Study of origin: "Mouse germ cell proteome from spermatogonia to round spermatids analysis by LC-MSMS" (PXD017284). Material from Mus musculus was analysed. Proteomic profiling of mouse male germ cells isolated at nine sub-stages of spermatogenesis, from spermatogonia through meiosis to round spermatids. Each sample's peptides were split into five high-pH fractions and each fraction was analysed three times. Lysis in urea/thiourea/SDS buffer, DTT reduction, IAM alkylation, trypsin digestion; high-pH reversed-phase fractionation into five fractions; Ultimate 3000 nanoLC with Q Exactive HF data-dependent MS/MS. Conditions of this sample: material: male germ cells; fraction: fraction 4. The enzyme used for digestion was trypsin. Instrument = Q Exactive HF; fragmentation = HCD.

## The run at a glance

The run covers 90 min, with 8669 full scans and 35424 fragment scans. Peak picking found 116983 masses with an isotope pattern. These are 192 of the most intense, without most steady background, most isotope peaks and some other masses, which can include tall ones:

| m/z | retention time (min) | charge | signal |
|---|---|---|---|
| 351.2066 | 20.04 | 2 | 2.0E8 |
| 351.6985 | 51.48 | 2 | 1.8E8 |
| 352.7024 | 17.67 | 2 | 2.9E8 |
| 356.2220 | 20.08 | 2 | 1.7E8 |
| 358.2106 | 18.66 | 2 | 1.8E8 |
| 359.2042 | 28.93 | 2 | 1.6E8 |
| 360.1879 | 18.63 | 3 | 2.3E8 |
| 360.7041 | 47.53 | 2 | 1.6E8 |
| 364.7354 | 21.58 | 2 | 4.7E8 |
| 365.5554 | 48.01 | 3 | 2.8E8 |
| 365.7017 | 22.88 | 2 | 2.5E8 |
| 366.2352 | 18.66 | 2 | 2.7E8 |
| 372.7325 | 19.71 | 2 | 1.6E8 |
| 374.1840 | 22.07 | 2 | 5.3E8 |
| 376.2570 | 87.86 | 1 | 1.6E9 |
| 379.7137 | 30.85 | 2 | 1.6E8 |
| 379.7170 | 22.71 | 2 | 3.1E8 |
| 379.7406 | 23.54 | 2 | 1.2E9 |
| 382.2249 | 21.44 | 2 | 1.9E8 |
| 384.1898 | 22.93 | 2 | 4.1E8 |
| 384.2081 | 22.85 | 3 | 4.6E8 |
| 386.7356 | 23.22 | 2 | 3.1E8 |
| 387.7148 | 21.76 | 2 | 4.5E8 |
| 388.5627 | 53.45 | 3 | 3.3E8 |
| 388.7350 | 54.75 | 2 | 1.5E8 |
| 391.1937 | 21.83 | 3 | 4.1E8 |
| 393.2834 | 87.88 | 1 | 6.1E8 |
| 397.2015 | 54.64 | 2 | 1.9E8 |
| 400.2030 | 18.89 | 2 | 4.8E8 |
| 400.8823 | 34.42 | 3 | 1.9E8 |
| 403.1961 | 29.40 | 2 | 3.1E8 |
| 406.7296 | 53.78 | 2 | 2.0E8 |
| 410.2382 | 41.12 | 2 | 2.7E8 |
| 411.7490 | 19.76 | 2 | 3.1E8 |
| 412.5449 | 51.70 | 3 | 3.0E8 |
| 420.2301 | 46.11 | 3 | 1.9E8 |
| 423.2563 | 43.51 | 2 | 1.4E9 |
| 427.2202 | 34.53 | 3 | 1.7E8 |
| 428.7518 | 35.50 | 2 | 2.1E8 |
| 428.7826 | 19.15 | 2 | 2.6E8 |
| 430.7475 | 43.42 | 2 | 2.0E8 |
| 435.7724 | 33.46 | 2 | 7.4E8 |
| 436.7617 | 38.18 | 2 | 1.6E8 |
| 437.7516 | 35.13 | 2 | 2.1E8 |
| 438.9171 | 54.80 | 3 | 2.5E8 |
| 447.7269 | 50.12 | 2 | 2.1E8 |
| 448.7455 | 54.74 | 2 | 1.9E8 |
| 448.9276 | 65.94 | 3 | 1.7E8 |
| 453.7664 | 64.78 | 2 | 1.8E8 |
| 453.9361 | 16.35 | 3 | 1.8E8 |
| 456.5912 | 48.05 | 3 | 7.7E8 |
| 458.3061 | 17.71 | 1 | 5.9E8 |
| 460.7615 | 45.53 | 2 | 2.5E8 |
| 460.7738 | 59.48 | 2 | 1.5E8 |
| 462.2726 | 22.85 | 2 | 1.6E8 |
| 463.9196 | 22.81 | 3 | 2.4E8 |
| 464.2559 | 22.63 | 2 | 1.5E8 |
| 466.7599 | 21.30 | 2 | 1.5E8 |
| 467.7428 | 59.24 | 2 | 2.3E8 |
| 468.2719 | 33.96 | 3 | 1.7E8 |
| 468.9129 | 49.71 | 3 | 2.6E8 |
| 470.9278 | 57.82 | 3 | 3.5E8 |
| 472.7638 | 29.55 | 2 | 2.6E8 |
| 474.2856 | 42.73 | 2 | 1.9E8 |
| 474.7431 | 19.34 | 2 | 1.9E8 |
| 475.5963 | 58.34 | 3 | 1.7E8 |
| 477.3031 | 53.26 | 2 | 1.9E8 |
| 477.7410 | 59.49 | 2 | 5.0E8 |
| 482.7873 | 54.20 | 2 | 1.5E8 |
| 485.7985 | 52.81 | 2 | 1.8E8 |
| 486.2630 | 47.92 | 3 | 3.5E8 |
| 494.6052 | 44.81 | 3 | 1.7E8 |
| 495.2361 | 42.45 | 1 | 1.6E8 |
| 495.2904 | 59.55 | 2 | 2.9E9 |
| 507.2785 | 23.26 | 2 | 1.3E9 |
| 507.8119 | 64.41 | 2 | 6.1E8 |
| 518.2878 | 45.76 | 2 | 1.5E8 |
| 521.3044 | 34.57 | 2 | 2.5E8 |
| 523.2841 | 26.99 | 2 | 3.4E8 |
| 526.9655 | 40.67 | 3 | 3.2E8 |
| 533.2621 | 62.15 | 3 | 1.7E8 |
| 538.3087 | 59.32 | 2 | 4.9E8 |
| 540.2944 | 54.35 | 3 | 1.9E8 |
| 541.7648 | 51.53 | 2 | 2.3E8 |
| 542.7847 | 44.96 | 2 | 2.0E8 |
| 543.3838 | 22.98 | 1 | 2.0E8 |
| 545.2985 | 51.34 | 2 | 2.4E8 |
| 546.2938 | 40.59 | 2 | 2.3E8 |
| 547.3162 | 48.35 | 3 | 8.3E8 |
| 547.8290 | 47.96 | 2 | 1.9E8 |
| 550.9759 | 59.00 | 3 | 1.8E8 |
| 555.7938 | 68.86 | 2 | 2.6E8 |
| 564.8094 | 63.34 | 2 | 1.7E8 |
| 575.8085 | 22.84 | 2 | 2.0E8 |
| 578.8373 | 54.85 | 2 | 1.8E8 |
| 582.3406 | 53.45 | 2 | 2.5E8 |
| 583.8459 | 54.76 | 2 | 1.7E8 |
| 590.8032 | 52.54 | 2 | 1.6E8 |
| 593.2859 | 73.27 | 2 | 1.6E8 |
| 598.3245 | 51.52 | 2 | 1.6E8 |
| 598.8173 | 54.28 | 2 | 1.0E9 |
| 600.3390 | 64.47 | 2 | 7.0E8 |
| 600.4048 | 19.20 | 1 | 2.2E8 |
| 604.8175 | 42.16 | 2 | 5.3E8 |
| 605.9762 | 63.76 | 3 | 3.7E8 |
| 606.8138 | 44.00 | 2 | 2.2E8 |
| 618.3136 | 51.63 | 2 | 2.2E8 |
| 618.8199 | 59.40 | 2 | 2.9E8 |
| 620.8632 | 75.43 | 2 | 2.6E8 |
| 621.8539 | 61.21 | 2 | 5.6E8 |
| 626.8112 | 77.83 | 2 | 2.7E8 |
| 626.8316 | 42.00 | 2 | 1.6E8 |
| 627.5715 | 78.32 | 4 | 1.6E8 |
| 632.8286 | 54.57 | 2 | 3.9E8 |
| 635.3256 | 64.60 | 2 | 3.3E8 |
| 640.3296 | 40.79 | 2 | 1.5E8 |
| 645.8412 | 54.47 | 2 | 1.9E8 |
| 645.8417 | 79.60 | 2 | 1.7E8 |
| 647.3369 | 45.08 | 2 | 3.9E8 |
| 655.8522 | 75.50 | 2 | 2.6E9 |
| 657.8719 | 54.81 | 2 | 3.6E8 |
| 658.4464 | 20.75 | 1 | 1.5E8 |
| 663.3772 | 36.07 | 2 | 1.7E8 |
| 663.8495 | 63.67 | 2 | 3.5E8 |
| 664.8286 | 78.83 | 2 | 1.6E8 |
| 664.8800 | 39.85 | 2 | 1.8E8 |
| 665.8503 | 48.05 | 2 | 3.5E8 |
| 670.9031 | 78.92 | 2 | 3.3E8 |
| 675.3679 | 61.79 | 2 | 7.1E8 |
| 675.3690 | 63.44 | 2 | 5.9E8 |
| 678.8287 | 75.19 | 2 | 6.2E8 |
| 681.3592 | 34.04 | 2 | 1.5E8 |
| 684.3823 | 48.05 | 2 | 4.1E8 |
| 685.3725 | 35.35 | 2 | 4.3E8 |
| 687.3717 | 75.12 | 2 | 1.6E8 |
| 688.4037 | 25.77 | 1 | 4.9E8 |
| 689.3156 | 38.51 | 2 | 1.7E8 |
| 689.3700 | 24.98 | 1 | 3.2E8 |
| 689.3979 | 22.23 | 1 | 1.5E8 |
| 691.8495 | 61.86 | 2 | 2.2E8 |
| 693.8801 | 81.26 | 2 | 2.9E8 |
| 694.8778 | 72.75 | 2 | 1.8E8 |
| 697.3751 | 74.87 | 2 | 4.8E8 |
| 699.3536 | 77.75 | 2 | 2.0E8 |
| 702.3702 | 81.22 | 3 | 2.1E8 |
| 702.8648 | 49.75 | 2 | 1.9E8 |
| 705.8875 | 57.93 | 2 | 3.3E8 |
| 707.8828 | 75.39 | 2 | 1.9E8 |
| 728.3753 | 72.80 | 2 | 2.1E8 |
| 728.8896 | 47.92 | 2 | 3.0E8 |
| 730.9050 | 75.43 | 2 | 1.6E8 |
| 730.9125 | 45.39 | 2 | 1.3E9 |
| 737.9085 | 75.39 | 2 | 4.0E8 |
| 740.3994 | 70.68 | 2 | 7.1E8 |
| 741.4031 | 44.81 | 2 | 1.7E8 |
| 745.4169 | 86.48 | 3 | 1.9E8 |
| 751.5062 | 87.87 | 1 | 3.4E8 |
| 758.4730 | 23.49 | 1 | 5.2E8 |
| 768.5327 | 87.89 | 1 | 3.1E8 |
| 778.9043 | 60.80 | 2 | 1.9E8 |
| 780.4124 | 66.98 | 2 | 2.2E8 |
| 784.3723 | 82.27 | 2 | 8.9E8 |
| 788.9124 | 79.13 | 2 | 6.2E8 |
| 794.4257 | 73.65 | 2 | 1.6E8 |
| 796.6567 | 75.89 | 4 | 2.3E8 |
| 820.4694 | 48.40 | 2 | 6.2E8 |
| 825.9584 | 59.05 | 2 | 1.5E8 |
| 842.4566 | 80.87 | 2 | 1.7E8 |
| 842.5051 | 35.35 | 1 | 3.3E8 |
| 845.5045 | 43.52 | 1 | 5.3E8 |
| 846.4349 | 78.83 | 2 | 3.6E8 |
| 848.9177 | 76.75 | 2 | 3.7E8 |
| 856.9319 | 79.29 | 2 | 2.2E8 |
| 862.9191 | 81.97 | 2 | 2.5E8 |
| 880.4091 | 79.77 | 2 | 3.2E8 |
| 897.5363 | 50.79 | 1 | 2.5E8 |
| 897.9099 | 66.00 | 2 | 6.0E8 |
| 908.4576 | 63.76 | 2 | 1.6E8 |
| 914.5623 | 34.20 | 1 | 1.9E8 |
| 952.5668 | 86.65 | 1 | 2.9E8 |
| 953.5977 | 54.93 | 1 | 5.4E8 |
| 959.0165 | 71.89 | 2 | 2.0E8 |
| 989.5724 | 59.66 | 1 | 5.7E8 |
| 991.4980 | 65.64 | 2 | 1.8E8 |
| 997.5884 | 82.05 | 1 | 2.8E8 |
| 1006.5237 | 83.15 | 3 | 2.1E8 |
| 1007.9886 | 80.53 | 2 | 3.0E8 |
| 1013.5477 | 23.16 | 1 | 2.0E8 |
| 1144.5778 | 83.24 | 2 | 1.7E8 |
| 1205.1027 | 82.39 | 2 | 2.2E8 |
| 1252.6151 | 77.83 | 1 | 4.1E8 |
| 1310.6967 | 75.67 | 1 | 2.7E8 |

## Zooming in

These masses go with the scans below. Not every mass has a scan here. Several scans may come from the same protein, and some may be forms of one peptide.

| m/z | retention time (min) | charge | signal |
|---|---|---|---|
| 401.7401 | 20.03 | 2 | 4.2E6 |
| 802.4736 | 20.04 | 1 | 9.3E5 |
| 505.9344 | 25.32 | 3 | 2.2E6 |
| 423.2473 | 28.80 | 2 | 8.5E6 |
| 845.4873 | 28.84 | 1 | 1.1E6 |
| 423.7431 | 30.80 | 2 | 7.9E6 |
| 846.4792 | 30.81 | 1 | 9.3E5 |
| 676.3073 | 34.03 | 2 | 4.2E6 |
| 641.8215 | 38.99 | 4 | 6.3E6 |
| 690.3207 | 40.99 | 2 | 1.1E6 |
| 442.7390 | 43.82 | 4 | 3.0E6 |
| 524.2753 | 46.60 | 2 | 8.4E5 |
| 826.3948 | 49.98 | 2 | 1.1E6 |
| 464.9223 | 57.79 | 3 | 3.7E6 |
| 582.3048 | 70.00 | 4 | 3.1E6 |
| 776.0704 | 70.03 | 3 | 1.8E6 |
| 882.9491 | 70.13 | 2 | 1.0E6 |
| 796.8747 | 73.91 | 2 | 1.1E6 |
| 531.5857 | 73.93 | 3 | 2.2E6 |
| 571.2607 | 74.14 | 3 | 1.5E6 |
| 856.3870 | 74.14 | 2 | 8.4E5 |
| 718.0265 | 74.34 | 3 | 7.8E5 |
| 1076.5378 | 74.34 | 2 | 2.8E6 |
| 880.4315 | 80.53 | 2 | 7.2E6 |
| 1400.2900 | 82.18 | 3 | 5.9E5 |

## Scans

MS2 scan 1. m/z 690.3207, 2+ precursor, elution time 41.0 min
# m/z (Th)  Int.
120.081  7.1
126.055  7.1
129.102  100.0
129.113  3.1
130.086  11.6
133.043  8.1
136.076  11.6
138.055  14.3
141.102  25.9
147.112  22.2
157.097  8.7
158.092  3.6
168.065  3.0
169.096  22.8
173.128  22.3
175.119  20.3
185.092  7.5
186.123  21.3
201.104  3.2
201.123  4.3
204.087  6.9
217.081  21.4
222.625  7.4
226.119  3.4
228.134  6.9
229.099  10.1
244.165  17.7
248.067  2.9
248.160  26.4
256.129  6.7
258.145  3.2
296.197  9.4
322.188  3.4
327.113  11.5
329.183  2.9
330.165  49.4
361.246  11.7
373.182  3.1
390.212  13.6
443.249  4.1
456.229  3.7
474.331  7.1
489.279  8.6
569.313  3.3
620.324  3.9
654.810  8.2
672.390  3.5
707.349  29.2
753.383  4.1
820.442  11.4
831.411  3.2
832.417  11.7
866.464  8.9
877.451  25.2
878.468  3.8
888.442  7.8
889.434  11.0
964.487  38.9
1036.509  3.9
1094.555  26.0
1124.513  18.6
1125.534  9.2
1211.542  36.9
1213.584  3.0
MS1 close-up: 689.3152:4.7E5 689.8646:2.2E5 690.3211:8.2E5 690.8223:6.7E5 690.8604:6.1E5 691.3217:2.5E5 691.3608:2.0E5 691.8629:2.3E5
Peptide: APSC(+57.02)SGLSMVSGAR, probability 0.99
From: Spastin (Spast, Q9QYY8)
Fragment annotation: 129.113 Imm-R, 133.043 Imm-C(cam), 141.102 a2+, 158.092 y1-NH3+, 169.096 b2+, 175.119 y1+, 228.134 a3+, 256.129 b3+, 258.145 SGL internal, 373.182 y4-NH3+, 390.212 y4+, 489.279 y5+, 620.324 y6+, 654.810 y13++, 707.349 y7+, 820.442 y8+, 877.451 y9+, 964.487 y10+, 1124.513 y11+, 1211.542 y12+

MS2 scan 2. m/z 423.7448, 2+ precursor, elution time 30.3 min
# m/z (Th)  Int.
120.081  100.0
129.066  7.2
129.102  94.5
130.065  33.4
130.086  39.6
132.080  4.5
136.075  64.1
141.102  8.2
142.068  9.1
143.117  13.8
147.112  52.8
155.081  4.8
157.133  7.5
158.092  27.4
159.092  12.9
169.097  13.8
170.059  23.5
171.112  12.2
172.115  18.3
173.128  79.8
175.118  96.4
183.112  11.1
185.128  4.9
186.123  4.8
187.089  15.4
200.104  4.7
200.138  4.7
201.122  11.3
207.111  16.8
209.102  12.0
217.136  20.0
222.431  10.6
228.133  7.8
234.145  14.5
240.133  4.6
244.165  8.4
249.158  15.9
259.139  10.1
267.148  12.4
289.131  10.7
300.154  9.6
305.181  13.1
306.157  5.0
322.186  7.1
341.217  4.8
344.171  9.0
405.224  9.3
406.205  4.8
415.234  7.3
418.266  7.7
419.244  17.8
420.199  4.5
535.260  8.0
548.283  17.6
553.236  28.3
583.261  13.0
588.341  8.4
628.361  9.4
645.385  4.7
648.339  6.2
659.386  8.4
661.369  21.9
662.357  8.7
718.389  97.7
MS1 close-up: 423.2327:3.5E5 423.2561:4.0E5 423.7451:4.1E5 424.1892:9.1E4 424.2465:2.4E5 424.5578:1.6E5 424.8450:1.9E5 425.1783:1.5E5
Peptide: KGLELMR, probability 0.99
From: Girdin (Ccdc88a, Q5SNZ0)
Fragment annotation: 158.092 y1-NH3+, 169.097 b2-NH3+, 175.118 y1+, 186.123 b2+, 289.131 y2-NH3+, 300.154 GLE internal, 306.157 y2+, 322.186 y5-H2O++, 415.234 prec-NH3++, 419.244 y3+, 548.283 y4+, 661.369 y5+, 718.389 y6+

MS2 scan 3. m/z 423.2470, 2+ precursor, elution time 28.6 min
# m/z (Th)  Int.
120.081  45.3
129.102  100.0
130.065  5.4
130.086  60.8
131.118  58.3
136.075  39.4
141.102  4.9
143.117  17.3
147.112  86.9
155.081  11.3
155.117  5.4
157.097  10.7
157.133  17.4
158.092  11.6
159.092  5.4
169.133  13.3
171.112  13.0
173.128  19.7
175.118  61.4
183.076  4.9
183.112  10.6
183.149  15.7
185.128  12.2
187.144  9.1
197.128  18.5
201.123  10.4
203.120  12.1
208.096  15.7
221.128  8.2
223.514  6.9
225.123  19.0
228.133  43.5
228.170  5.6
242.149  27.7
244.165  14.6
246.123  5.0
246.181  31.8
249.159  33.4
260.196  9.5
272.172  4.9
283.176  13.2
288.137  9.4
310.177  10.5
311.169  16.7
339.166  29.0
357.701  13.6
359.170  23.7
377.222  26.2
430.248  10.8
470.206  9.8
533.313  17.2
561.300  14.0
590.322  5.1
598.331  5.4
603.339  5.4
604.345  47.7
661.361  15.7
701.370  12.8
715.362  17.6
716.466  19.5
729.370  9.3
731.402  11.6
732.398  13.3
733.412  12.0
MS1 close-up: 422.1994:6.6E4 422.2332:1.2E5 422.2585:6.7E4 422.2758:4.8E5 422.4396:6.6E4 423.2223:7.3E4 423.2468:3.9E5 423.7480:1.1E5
Peptide: LQAGVMVK, probability 0.99
From: Protein CIP2A (Cip2a, Q8BWY9)
Fragment annotation: 129.102 y1-H2O+, 130.086 y1-NH3+, 147.112 y1+, 225.123 b2-NH3+, 228.133 AGV internal, 228.170 y2-H2O+, 242.149 b2+, 246.181 y2+, 288.137 GVM internal, 377.222 y3+, 533.313 y5+, 604.345 y6+, 732.398 y7+

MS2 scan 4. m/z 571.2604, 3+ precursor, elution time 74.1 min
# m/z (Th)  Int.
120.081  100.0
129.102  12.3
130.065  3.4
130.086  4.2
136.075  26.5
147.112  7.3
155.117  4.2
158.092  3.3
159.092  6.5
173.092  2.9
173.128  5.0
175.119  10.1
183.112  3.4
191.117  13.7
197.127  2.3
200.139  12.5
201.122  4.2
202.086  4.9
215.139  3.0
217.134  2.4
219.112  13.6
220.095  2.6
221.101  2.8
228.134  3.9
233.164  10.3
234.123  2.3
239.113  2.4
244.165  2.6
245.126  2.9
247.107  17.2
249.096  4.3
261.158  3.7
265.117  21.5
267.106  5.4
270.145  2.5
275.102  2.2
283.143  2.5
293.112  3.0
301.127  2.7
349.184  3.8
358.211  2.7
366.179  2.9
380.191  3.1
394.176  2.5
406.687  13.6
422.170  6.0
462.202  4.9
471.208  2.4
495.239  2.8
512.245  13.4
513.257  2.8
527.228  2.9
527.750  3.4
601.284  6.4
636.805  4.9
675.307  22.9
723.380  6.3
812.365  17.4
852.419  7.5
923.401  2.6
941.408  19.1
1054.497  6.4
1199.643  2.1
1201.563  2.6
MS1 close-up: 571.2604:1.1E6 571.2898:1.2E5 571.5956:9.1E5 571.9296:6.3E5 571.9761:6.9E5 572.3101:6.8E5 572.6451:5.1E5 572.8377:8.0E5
Peptide: EYFAFIEHYYSSR, probability 0.99
From: TBC1 domain family member 22A (Tbc1d22a, Q8R5A6)
Fragment annotation: 120.081 Imm-F, 136.075 Imm-Y, 158.092 y1-NH3+, 175.119 y1+, 191.117 FA-CO internal, 219.112 FA internal, 233.164 FI-CO internal, 239.113 EH-CO internal, 245.126 y2-NH3+, 249.096 EH-H2O internal, 261.158 FI internal, 265.117 a2+, 267.106 EH internal, 275.102 b2-H2O+, 293.112 b2+, 301.127 HY internal, 349.184 y3+, 366.179 FAF internal, 380.191 IEH internal, 406.687 y6++, 422.170 b3-H2O+, 462.202 y7-H2O++, 471.208 y7++, 512.245 y4+, 527.750 y8++, 601.284 y9++, 636.805 y10++, 675.307 y5+, 812.365 y6+, 923.401 y7-H2O+, 941.408 y7+, 1054.497 y8+, 1201.563 y9+

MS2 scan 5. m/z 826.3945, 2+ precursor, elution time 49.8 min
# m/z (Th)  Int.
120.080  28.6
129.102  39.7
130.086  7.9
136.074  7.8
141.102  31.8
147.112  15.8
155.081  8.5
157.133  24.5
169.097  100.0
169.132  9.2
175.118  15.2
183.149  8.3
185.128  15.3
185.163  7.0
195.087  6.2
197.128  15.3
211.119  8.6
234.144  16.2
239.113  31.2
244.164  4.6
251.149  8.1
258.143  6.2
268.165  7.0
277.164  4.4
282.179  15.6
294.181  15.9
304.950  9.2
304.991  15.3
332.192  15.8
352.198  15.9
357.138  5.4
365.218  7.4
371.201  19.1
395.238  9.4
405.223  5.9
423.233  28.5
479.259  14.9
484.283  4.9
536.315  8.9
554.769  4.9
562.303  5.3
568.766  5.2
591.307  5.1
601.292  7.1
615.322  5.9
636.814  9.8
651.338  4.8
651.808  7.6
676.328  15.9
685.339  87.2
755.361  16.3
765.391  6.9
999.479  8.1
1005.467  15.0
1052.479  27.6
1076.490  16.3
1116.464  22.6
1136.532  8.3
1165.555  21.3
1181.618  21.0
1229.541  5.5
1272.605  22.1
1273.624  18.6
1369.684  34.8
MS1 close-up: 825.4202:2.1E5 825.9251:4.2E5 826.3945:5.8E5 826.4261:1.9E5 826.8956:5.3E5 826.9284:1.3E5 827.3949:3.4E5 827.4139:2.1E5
Peptide: AITHLN(+0.98)NNFM(+15.99)FGQK, probability 0.75; or AITHLNN(+0.98)NFM(+15.99)FGQK, probability 0.20
The peaks do not settle the modification site.
From: Heterogeneous nuclear ribonucleoprotein L (Hnrnpl, Q8R081)
Fragment annotation (first sequence): 120.080 Imm-F, 129.102 y1-H2O+, 130.086 y1-NH3+, 147.112 y1+, 157.133 a2+, 185.128 b2+, 258.143 y2-NH3+, 268.165 b3-H2O+, 332.192 y3+, 352.198 ITH internal, 395.238 a4+, 405.223 b4-H2O+, 423.233 b4+, 479.259 y4+, 536.315 b5+, 651.338 b6+, 651.808 b11-H2O++, 765.391 b7+, 1052.479 y9-CH4SO+, 1116.464 y9+, 1165.555 y10-CH4SO+, 1229.541 y10+

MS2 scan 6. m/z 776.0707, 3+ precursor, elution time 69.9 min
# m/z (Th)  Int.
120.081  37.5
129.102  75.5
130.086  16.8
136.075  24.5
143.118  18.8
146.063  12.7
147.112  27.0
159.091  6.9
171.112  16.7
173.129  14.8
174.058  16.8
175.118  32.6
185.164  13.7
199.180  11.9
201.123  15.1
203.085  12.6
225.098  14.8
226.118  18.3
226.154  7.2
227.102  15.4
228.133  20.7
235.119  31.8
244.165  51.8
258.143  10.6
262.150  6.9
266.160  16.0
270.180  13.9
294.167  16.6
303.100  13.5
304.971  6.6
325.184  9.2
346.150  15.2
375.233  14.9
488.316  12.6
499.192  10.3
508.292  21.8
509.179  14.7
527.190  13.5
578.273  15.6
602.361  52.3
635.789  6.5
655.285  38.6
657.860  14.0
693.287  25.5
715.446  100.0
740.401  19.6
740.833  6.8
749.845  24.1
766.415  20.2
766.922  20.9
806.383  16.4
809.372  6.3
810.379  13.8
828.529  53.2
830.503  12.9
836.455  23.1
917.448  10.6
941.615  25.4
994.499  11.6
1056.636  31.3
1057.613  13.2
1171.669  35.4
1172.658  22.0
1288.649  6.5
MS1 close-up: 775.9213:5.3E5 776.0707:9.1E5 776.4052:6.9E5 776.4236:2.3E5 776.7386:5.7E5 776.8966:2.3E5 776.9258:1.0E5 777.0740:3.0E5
Peptide: (+42.01)-MESHKPSTSKDDLILNIISR, probability 0.99
From: Transmembrane protein 126A (Tmem126a, Q9D8Y1)
Fragment annotation: 146.063 a1+, 173.129 IS-CO internal, 174.058 b1+, 175.118 y1+, 201.123 IS internal, 225.098 SH internal, 226.154 KP internal, 228.133 LN internal, 262.150 y2+, 266.160 HK internal, 303.100 b2+, 375.233 y3+, 488.316 y4+, 499.192 a4+, 509.179 b4-H2O+, 527.190 b4+, 578.273 b10++, 602.361 y5+, 635.789 b11++, 655.285 b5+, 715.446 y6+, 740.833 b13-H2O++, 749.845 b13++, 806.383 b14++, 828.529 y7+, 941.615 y8+, 1056.636 y9+, 1171.669 y10+

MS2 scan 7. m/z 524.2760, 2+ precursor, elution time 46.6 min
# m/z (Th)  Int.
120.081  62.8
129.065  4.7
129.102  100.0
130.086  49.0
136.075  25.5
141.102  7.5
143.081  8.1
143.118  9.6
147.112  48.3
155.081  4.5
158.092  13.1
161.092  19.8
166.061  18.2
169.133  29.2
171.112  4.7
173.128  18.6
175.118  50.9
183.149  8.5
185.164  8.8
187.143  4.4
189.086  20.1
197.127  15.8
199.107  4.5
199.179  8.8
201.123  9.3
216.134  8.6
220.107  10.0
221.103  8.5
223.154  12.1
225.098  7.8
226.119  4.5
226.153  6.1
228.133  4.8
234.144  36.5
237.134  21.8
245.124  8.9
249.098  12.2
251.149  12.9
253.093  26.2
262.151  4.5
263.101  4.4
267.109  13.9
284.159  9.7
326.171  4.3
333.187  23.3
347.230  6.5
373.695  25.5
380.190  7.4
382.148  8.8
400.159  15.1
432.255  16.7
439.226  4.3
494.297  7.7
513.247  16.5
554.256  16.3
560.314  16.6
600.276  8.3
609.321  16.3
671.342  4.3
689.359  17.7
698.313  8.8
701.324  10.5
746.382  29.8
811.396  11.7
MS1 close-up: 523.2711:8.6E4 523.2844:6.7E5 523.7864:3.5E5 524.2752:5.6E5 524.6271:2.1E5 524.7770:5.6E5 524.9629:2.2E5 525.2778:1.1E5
Peptide: TSIHDFLSK, probability 0.99
From: Girdin (Ccdc88a, Q5SNZ0)
Fragment annotation: 120.081 Imm-F, 129.102 y1-H2O+, 130.086 y1-NH3+, 147.112 y1+, 161.092 a2+, 189.086 b2+, 216.134 y2-H2O+, 234.144 y2+, 284.159 b3-H2O+, 347.230 y3+, 373.695 y6++, 400.159 HDF internal, 439.226 b4+, 494.297 y4+, 513.247 IHDF internal, 554.256 b5+, 609.321 y5+, 701.324 b6+, 746.382 y6+
Probable co-eluting peptide: KSLPVSGTLEQVASR, 3+, precursor 524.63. Ions: 175.118 y1+, 262.151 y2+, 333.187 y3+, 432.255 y4+, 560.314 y5+, 689.359 y6+

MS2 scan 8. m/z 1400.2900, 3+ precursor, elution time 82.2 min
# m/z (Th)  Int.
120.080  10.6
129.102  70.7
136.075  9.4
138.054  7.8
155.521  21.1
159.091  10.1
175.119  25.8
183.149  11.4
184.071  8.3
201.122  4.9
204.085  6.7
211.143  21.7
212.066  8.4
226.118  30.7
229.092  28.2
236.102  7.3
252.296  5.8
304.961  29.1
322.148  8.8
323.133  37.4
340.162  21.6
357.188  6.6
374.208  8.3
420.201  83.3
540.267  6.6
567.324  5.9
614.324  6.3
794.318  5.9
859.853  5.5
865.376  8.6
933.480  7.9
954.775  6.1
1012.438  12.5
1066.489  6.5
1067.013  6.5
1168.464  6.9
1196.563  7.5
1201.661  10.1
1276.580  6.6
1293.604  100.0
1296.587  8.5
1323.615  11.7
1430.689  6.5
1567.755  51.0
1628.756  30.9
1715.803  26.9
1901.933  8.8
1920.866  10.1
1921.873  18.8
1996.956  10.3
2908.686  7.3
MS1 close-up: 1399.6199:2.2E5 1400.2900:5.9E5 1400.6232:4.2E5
Peptide: NNKPLYSFEDNSDYVYDVMWSPTHPALFAC(+57.02)VDGMGR via the M+3 peak, probability 0.90
From: Cytoplasmic dynein 1 intermediate chain 2 (Dync1i2, O88487)
Fragment annotation: 120.080 Imm-F, 136.075 Imm-Y, 159.091 Imm-W, 175.119 y1+, 183.149 PL-CO internal, 211.143 PL internal, 212.066 b2-NH3+, 229.092 b2+, 340.162 b3-NH3+, 357.188 b3+, 374.208 PLY internal, 420.201 y4+, 567.324 b5+, 794.318 y7+, 865.376 y8+, 1012.438 y9+, 1066.489 y19++, 1196.563 y11+, 1276.580 y12-NH3+, 1293.604 y12+, 1430.689 y13+, 1628.756 y15+, 1715.803 y16+

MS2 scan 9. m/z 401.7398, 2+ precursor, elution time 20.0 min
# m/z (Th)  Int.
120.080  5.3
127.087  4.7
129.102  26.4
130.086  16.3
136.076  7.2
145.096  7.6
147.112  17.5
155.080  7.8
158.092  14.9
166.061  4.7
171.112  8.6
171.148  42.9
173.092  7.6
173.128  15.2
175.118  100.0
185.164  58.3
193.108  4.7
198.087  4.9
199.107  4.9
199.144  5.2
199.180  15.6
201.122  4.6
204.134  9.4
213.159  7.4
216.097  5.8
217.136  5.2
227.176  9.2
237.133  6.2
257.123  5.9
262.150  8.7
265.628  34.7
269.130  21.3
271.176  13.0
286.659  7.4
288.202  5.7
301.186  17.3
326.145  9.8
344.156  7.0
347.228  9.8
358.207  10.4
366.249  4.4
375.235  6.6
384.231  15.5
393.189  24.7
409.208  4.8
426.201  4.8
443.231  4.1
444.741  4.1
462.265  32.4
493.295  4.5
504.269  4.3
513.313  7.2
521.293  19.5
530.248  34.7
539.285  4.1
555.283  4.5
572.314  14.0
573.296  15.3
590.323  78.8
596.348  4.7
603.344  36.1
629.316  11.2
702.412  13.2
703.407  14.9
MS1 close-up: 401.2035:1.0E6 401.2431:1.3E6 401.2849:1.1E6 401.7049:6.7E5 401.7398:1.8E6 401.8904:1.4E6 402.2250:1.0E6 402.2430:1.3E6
Peptide: VIQSSLR, probability 0.99
From: Scm-like with four mbt domains 2 (Sfmbt2, Q3UH63)
Fragment annotation: 158.092 y1-NH3+, 173.128 SL-CO internal, 175.118 y1+, 185.164 a2+, 198.087 QS-H2O internal, 201.122 SL internal, 213.159 b2+, 216.097 QS internal, 271.176 y2-NH3+, 286.659 y5-H2O++, 288.202 y2+, 358.207 y3-NH3+, 375.235 y3+, 462.265 y4+, 572.314 y5-H2O+, 573.296 y5-NH3+, 590.323 y5+, 703.407 y6+

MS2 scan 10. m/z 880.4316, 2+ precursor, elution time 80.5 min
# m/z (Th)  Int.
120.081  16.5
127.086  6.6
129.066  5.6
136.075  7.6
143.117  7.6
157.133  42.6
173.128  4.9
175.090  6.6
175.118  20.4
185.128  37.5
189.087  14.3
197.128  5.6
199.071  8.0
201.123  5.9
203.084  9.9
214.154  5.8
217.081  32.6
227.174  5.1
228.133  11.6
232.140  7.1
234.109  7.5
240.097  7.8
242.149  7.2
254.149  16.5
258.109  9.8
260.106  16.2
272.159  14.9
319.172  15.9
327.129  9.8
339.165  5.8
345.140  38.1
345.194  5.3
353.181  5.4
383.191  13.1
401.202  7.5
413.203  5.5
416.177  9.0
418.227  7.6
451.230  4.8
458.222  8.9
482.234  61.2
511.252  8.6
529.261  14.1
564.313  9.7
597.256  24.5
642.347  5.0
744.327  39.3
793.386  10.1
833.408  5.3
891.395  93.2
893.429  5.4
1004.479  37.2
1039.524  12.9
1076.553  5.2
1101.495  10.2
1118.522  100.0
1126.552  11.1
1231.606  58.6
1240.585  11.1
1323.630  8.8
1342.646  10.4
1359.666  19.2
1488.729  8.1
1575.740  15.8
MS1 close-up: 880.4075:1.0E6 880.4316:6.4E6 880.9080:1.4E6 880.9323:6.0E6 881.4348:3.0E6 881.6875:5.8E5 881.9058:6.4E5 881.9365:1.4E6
Peptide: ALSEQINIFFDYSGR, probability 0.99
From: Cytoplasmic dynein 1 intermediate chain 2 (Dync1i2, O88487)
Fragment annotation: 120.081 Imm-F, 136.075 Imm-Y, 157.133 a2+, 173.128 LS-CO internal, 175.118 y1+, 185.128 b2+, 189.087 SE-CO internal, 199.071 SE-H2O internal, 201.123 LS internal, 214.154 QI-CO internal, 217.081 SE internal, 228.133 IN internal, 232.140 y2+, 240.097 EQ-H2O internal, 242.149 QI internal, 254.149 b3-H2O+, 258.109 EQ internal, 272.159 b3+, 319.172 y3+, 327.129 SEQ-H2O internal, 345.140 SEQ internal, 383.191 b4-H2O+, 401.202 b4+, 458.222 LSEQ internal, 482.234 y4+, 511.252 b5-H2O+, 529.261 b5+, 597.256 y5+, 642.347 b6+, 744.327 y6+, 891.395 y7+, 1004.479 y8+, 1101.495 y9-NH3+, 1118.522 y9+, 1231.606 y10+, 1342.646 y11-NH3+, 1359.666 y11+, 1575.740 y13+

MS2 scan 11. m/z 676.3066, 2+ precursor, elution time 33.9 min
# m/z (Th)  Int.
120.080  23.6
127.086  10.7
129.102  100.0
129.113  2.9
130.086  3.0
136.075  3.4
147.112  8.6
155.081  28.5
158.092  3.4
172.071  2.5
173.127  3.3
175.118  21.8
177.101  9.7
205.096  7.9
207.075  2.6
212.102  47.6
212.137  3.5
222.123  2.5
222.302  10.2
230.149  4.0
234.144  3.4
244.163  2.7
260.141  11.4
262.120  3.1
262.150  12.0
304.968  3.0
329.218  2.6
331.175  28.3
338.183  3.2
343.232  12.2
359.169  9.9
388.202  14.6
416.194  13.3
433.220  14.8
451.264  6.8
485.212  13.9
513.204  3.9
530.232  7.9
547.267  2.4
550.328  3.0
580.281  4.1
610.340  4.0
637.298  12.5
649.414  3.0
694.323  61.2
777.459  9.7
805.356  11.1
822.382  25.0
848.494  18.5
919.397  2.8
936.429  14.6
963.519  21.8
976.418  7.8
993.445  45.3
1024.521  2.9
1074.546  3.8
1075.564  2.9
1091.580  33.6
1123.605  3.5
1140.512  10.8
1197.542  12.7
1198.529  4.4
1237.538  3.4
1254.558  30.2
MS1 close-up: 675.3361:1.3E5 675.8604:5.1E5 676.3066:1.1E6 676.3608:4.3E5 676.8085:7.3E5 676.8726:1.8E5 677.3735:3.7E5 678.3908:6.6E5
Peptide: PGGFGNQGGFGNSR, probability 0.99
From: TAR DNA-binding protein 43 (Tardbp, Q921F2)
Fragment annotation: 120.080 Imm-F, 127.086 a2+, 129.113 Imm-R, 155.081 b2+, 158.092 y1-NH3+, 172.071 GN internal, 175.118 y1+, 177.101 GF-CO internal, 205.096 GF internal, 212.102 b3+, 262.120 GGF internal, 262.150 y2+, 331.175 a4+, 359.169 b4+, 416.194 b5+, 513.204 b6-NH3+, 530.232 b6+, 580.281 y5+, 637.298 y6+, 694.323 y7+, 805.356 y8-NH3+, 822.382 y8+, 919.397 b10+, 936.429 y9+, 976.418 b11+, 993.445 y10+, 1140.512 y11+, 1197.542 y12+, 1237.538 y13-NH3+, 1254.558 y13+

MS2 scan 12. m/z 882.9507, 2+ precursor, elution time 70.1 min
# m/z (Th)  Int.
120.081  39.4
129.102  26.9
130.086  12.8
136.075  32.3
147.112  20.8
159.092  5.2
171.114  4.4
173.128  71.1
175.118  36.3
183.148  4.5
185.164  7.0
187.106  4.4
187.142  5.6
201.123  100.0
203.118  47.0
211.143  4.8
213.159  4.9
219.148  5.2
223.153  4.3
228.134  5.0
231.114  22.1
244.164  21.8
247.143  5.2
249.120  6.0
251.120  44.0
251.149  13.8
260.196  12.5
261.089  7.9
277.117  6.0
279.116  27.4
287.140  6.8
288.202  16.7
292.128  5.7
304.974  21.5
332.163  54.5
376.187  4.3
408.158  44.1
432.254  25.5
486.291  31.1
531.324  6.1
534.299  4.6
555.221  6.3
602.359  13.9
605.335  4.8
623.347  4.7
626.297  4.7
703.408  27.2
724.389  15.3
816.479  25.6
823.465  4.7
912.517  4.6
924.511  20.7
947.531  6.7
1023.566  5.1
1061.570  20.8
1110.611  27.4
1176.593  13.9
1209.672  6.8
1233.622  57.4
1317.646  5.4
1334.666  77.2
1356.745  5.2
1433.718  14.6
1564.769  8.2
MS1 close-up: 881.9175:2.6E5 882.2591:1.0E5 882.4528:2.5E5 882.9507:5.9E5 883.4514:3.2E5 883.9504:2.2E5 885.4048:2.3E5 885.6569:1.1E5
Peptide: TVMVTGDNMLTAVSVAR, probability 0.99
From: Polyamine-transporting ATPase 13A3 (Atp13a3, Q5XF89)
Fragment annotation: 171.114 AV internal, 173.128 a2+, 175.118 y1+, 187.106 VS internal, 201.123 b2+, 203.118 VM-CO internal, 231.114 VM internal, 332.163 b3+, 432.254 y4+, 531.324 y5+, 602.359 y6+, 703.408 y7+, 816.479 y8+, 947.531 y9+, 1061.570 y10+, 1176.593 y11+, 1233.622 y12+, 1317.646 y13-NH3+, 1334.666 y13+, 1433.718 y14+, 1564.769 y15+

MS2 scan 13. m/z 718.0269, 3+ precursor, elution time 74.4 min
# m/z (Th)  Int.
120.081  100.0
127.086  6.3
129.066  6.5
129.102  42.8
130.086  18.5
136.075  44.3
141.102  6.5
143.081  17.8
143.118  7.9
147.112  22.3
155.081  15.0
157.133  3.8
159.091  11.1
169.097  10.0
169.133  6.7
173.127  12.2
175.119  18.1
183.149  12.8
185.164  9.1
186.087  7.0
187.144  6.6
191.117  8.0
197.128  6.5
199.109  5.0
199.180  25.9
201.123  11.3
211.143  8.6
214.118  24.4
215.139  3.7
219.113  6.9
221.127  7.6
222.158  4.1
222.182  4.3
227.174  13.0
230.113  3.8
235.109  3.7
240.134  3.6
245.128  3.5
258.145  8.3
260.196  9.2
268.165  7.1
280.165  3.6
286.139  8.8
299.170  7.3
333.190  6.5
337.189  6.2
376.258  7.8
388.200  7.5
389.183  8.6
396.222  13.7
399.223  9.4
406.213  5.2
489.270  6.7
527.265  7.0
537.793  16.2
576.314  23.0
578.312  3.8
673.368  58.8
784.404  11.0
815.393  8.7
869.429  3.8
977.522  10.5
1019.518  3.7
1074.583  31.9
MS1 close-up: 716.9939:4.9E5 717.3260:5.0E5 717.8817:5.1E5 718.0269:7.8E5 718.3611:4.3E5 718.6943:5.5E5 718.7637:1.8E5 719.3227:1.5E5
Peptide: LLDGIQDNYTFAQPGIQMK, probability 0.90
From: TBC1 domain family member 22A (Tbc1d22a, Q8R5A6)
Fragment annotation: 120.081 Imm-F, 127.086 PG-CO internal, 129.102 y1-H2O+, 130.086 y1-NH3+, 136.075 Imm-Y, 147.112 y1+, 155.081 PG internal, 191.117 FA-CO internal, 199.180 a2+, 219.113 FA internal, 227.174 b2+, 268.165 PGI internal, 286.139 LDG internal, 299.170 GIQ internal, 337.189 y6++, 388.200 y3-H2O+, 389.183 y3-NH3+, 396.222 QPGI internal, 399.223 b4+, 406.213 y3+, 527.265 PGIQM internal, 576.314 y5+, 673.368 y6+, 784.404 y7-NH3+, 869.429 b8+

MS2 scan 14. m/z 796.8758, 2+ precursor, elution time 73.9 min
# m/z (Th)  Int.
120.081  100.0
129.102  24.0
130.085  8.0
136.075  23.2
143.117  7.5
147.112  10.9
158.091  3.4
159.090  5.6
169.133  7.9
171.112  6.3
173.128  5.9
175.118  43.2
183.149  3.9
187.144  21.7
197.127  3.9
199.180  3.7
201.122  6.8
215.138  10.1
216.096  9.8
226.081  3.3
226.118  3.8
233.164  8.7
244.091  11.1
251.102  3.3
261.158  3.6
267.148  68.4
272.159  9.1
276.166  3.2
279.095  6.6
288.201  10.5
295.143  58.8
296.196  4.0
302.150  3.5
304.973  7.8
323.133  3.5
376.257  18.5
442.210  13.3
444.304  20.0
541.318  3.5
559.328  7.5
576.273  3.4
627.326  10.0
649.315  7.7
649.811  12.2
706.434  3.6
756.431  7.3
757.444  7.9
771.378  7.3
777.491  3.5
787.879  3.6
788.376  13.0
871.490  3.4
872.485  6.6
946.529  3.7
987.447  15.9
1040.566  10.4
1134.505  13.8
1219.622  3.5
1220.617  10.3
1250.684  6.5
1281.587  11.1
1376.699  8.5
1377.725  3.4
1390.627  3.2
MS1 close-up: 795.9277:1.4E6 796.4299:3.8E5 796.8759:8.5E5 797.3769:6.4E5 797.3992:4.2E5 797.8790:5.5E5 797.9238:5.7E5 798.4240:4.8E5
Peptide: FFFFSENDDRLR, probability 0.99
From: Nucleolar protein 8 (Nol8, Q3UHX0)
Fragment annotation: 120.081 Imm-F, 158.091 y1-NH3+, 175.118 y1+, 216.096 EN-CO internal, 226.081 EN-H2O internal, 244.091 EN internal, 267.148 a2+, 288.201 y2+, 295.143 b2+, 442.210 b3+, 444.304 y3+, 541.318 y4-H2O+, 559.328 y4+, 576.273 y9++, 649.811 y10++, 987.447 y8-NH3+, 1134.505 y9-NH3+, 1281.587 y10-NH3+

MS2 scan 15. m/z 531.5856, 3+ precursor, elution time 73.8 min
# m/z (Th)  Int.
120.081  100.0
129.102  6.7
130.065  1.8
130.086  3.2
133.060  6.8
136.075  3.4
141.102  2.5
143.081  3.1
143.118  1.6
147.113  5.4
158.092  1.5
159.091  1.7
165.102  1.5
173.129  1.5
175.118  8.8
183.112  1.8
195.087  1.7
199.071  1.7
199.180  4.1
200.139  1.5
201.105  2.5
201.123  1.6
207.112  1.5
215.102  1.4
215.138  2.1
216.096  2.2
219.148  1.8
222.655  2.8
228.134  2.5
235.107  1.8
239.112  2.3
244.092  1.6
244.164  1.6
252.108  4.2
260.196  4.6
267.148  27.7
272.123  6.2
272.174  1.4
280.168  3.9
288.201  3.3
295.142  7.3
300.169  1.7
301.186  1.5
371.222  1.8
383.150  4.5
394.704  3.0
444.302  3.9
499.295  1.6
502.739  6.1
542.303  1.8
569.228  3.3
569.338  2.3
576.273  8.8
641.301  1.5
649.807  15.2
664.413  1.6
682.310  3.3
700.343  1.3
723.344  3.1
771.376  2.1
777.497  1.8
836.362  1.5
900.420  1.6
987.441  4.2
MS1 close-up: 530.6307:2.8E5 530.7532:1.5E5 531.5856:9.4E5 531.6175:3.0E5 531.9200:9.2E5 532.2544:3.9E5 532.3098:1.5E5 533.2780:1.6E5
The same neutral mass as scan 14, in a different charge state and at about the same time. Shared peaks include that scan's b2+, y1+, y2+, y3+, y9++ and y10++.
Peptide: FFFFSENDDRLR, probability 0.99
From: Nucleolar protein 8 (Nol8, Q3UHX0)
Fragment annotation: 120.081 Imm-F, 158.092 y1-NH3+, 175.118 y1+, 207.112 FS-CO internal, 216.096 EN-CO internal, 222.655 y3++, 235.107 FS internal, 244.092 EN internal, 267.148 a2+, 280.168 y4++, 288.201 y2+, 295.142 b2+, 394.704 y6++, 444.302 y3+, 502.739 y8++, 542.303 y4-NH3+, 576.273 y9++, 649.807 y10++, 723.344 y11++, 771.376 y6-NH3+, 900.420 y7-NH3+, 987.441 y8-NH3+

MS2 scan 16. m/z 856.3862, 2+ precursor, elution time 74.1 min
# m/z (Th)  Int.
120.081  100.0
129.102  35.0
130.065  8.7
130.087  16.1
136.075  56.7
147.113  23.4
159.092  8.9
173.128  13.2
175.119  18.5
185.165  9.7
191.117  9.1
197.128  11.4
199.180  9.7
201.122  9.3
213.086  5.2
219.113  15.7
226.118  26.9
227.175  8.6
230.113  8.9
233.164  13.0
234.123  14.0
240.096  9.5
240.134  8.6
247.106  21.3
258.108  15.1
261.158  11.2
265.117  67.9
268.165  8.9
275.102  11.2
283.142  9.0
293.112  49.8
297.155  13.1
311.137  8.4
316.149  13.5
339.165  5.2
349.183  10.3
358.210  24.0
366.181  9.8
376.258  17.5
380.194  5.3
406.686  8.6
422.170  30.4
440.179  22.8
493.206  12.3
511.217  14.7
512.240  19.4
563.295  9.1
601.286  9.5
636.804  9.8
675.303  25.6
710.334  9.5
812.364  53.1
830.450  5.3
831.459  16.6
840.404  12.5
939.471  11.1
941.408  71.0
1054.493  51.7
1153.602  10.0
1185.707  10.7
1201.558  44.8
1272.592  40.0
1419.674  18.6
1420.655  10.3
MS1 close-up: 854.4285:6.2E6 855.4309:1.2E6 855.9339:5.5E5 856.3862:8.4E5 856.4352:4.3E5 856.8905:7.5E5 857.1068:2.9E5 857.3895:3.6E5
Same neutral mass as scan 4, in a different charge state and at about the same time. The peaks in common include that scan's y5+, y6+, y6++, y7+, y8+, y9+, y9++ and y10++.
Peptide: EYFAFIEHYYSSR, probability 0.99
From: TBC1 domain family member 22A (Tbc1d22a, Q8R5A6)
Fragment annotation: 120.081 Imm-F, 136.075 Imm-Y, 175.119 y1+, 191.117 FA-CO internal, 219.113 FA internal, 233.164 FI-CO internal, 261.158 FI internal, 265.117 a2+, 275.102 b2-H2O+, 283.142 YF-CO internal, 293.112 b2+, 311.137 YF internal, 349.183 y3+, 366.181 FAF internal, 380.194 IEH internal, 406.686 y6++, 422.170 b3-H2O+, 440.179 b3+, 493.206 b4-H2O+, 511.217 b4+, 512.240 y4+, 601.286 y9++, 636.804 y10++, 675.303 y5+, 710.334 y11++, 812.364 y6+, 941.408 y7+, 1054.493 y8+, 1201.558 y9+, 1272.592 y10+, 1419.674 y11+

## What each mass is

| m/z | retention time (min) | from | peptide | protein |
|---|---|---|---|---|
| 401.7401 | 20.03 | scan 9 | VIQSSLR | Sfmbt2 |
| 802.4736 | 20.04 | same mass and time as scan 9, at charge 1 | VIQSSLR | Sfmbt2 |
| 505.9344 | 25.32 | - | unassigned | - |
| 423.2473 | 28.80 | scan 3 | LQAGVMVK | Cip2a |
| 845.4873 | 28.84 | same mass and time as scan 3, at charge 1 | LQAGVMVK | Cip2a |
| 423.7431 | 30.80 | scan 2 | KGLELMR | Ccdc88a |
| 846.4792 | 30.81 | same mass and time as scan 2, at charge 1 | KGLELMR | Ccdc88a |
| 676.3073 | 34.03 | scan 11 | PGGFGNQGGFGNSR | Tardbp |
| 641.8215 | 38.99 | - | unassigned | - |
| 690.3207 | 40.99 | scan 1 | APSC(+57.02)SGLSMVSGAR | Spast |
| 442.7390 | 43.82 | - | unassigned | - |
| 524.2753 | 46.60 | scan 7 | TSIHDFLSK | Ccdc88a |
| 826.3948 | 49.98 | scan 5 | AITHLN(+0.98)NNFM(+15.99)FGQK (site uncertain) | Hnrnpl |
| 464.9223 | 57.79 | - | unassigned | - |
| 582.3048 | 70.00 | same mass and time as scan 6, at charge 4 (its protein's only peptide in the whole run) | (+42.01)-MESHKPSTSKDDLILNIISR | Tmem126a (rests on one peptide) |
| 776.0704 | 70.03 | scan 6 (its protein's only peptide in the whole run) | (+42.01)-MESHKPSTSKDDLILNIISR | Tmem126a (rests on one peptide) |
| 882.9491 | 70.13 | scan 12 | TVMVTGDNMLTAVSVAR | Atp13a3 |
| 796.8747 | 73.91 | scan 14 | FFFFSENDDRLR | Nol8 |
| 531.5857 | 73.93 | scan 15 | FFFFSENDDRLR | Nol8 |
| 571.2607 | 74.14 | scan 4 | EYFAFIEHYYSSR | Tbc1d22a |
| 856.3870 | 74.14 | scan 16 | EYFAFIEHYYSSR | Tbc1d22a |
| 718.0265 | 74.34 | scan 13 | LLDGIQDNYTFAQPGIQMK | Tbc1d22a |
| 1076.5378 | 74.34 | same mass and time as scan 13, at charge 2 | LLDGIQDNYTFAQPGIQMK | Tbc1d22a |
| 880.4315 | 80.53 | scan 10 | ALSEQINIFFDYSGR | Dync1i2 |
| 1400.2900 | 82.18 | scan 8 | NNKPLYSFEDNSDYVYDVMWSPTHPALFAC(+57.02)VDGMGR via the M+3 peak | Dync1i2 |

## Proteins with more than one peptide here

- Scans 2 and 7: 2 peptides of Girdin (Ccdc88a, Q5SNZ0). These scans cover residues 739-745 and 1821-1829 of its 1873 residues.
- Scans 4, 13 and 16: 2 peptides of TBC1 domain family member 22A (Tbc1d22a, Q8R5A6). These scans cover residues 255-267 and 369-387 of its 516 residues.
- Scans 8 and 10: 2 peptides of Cytoplasmic dynein 1 intermediate chain 2 (Dync1i2, O88487). These scans cover residues 210-224 and 487-522 of its 612 residues.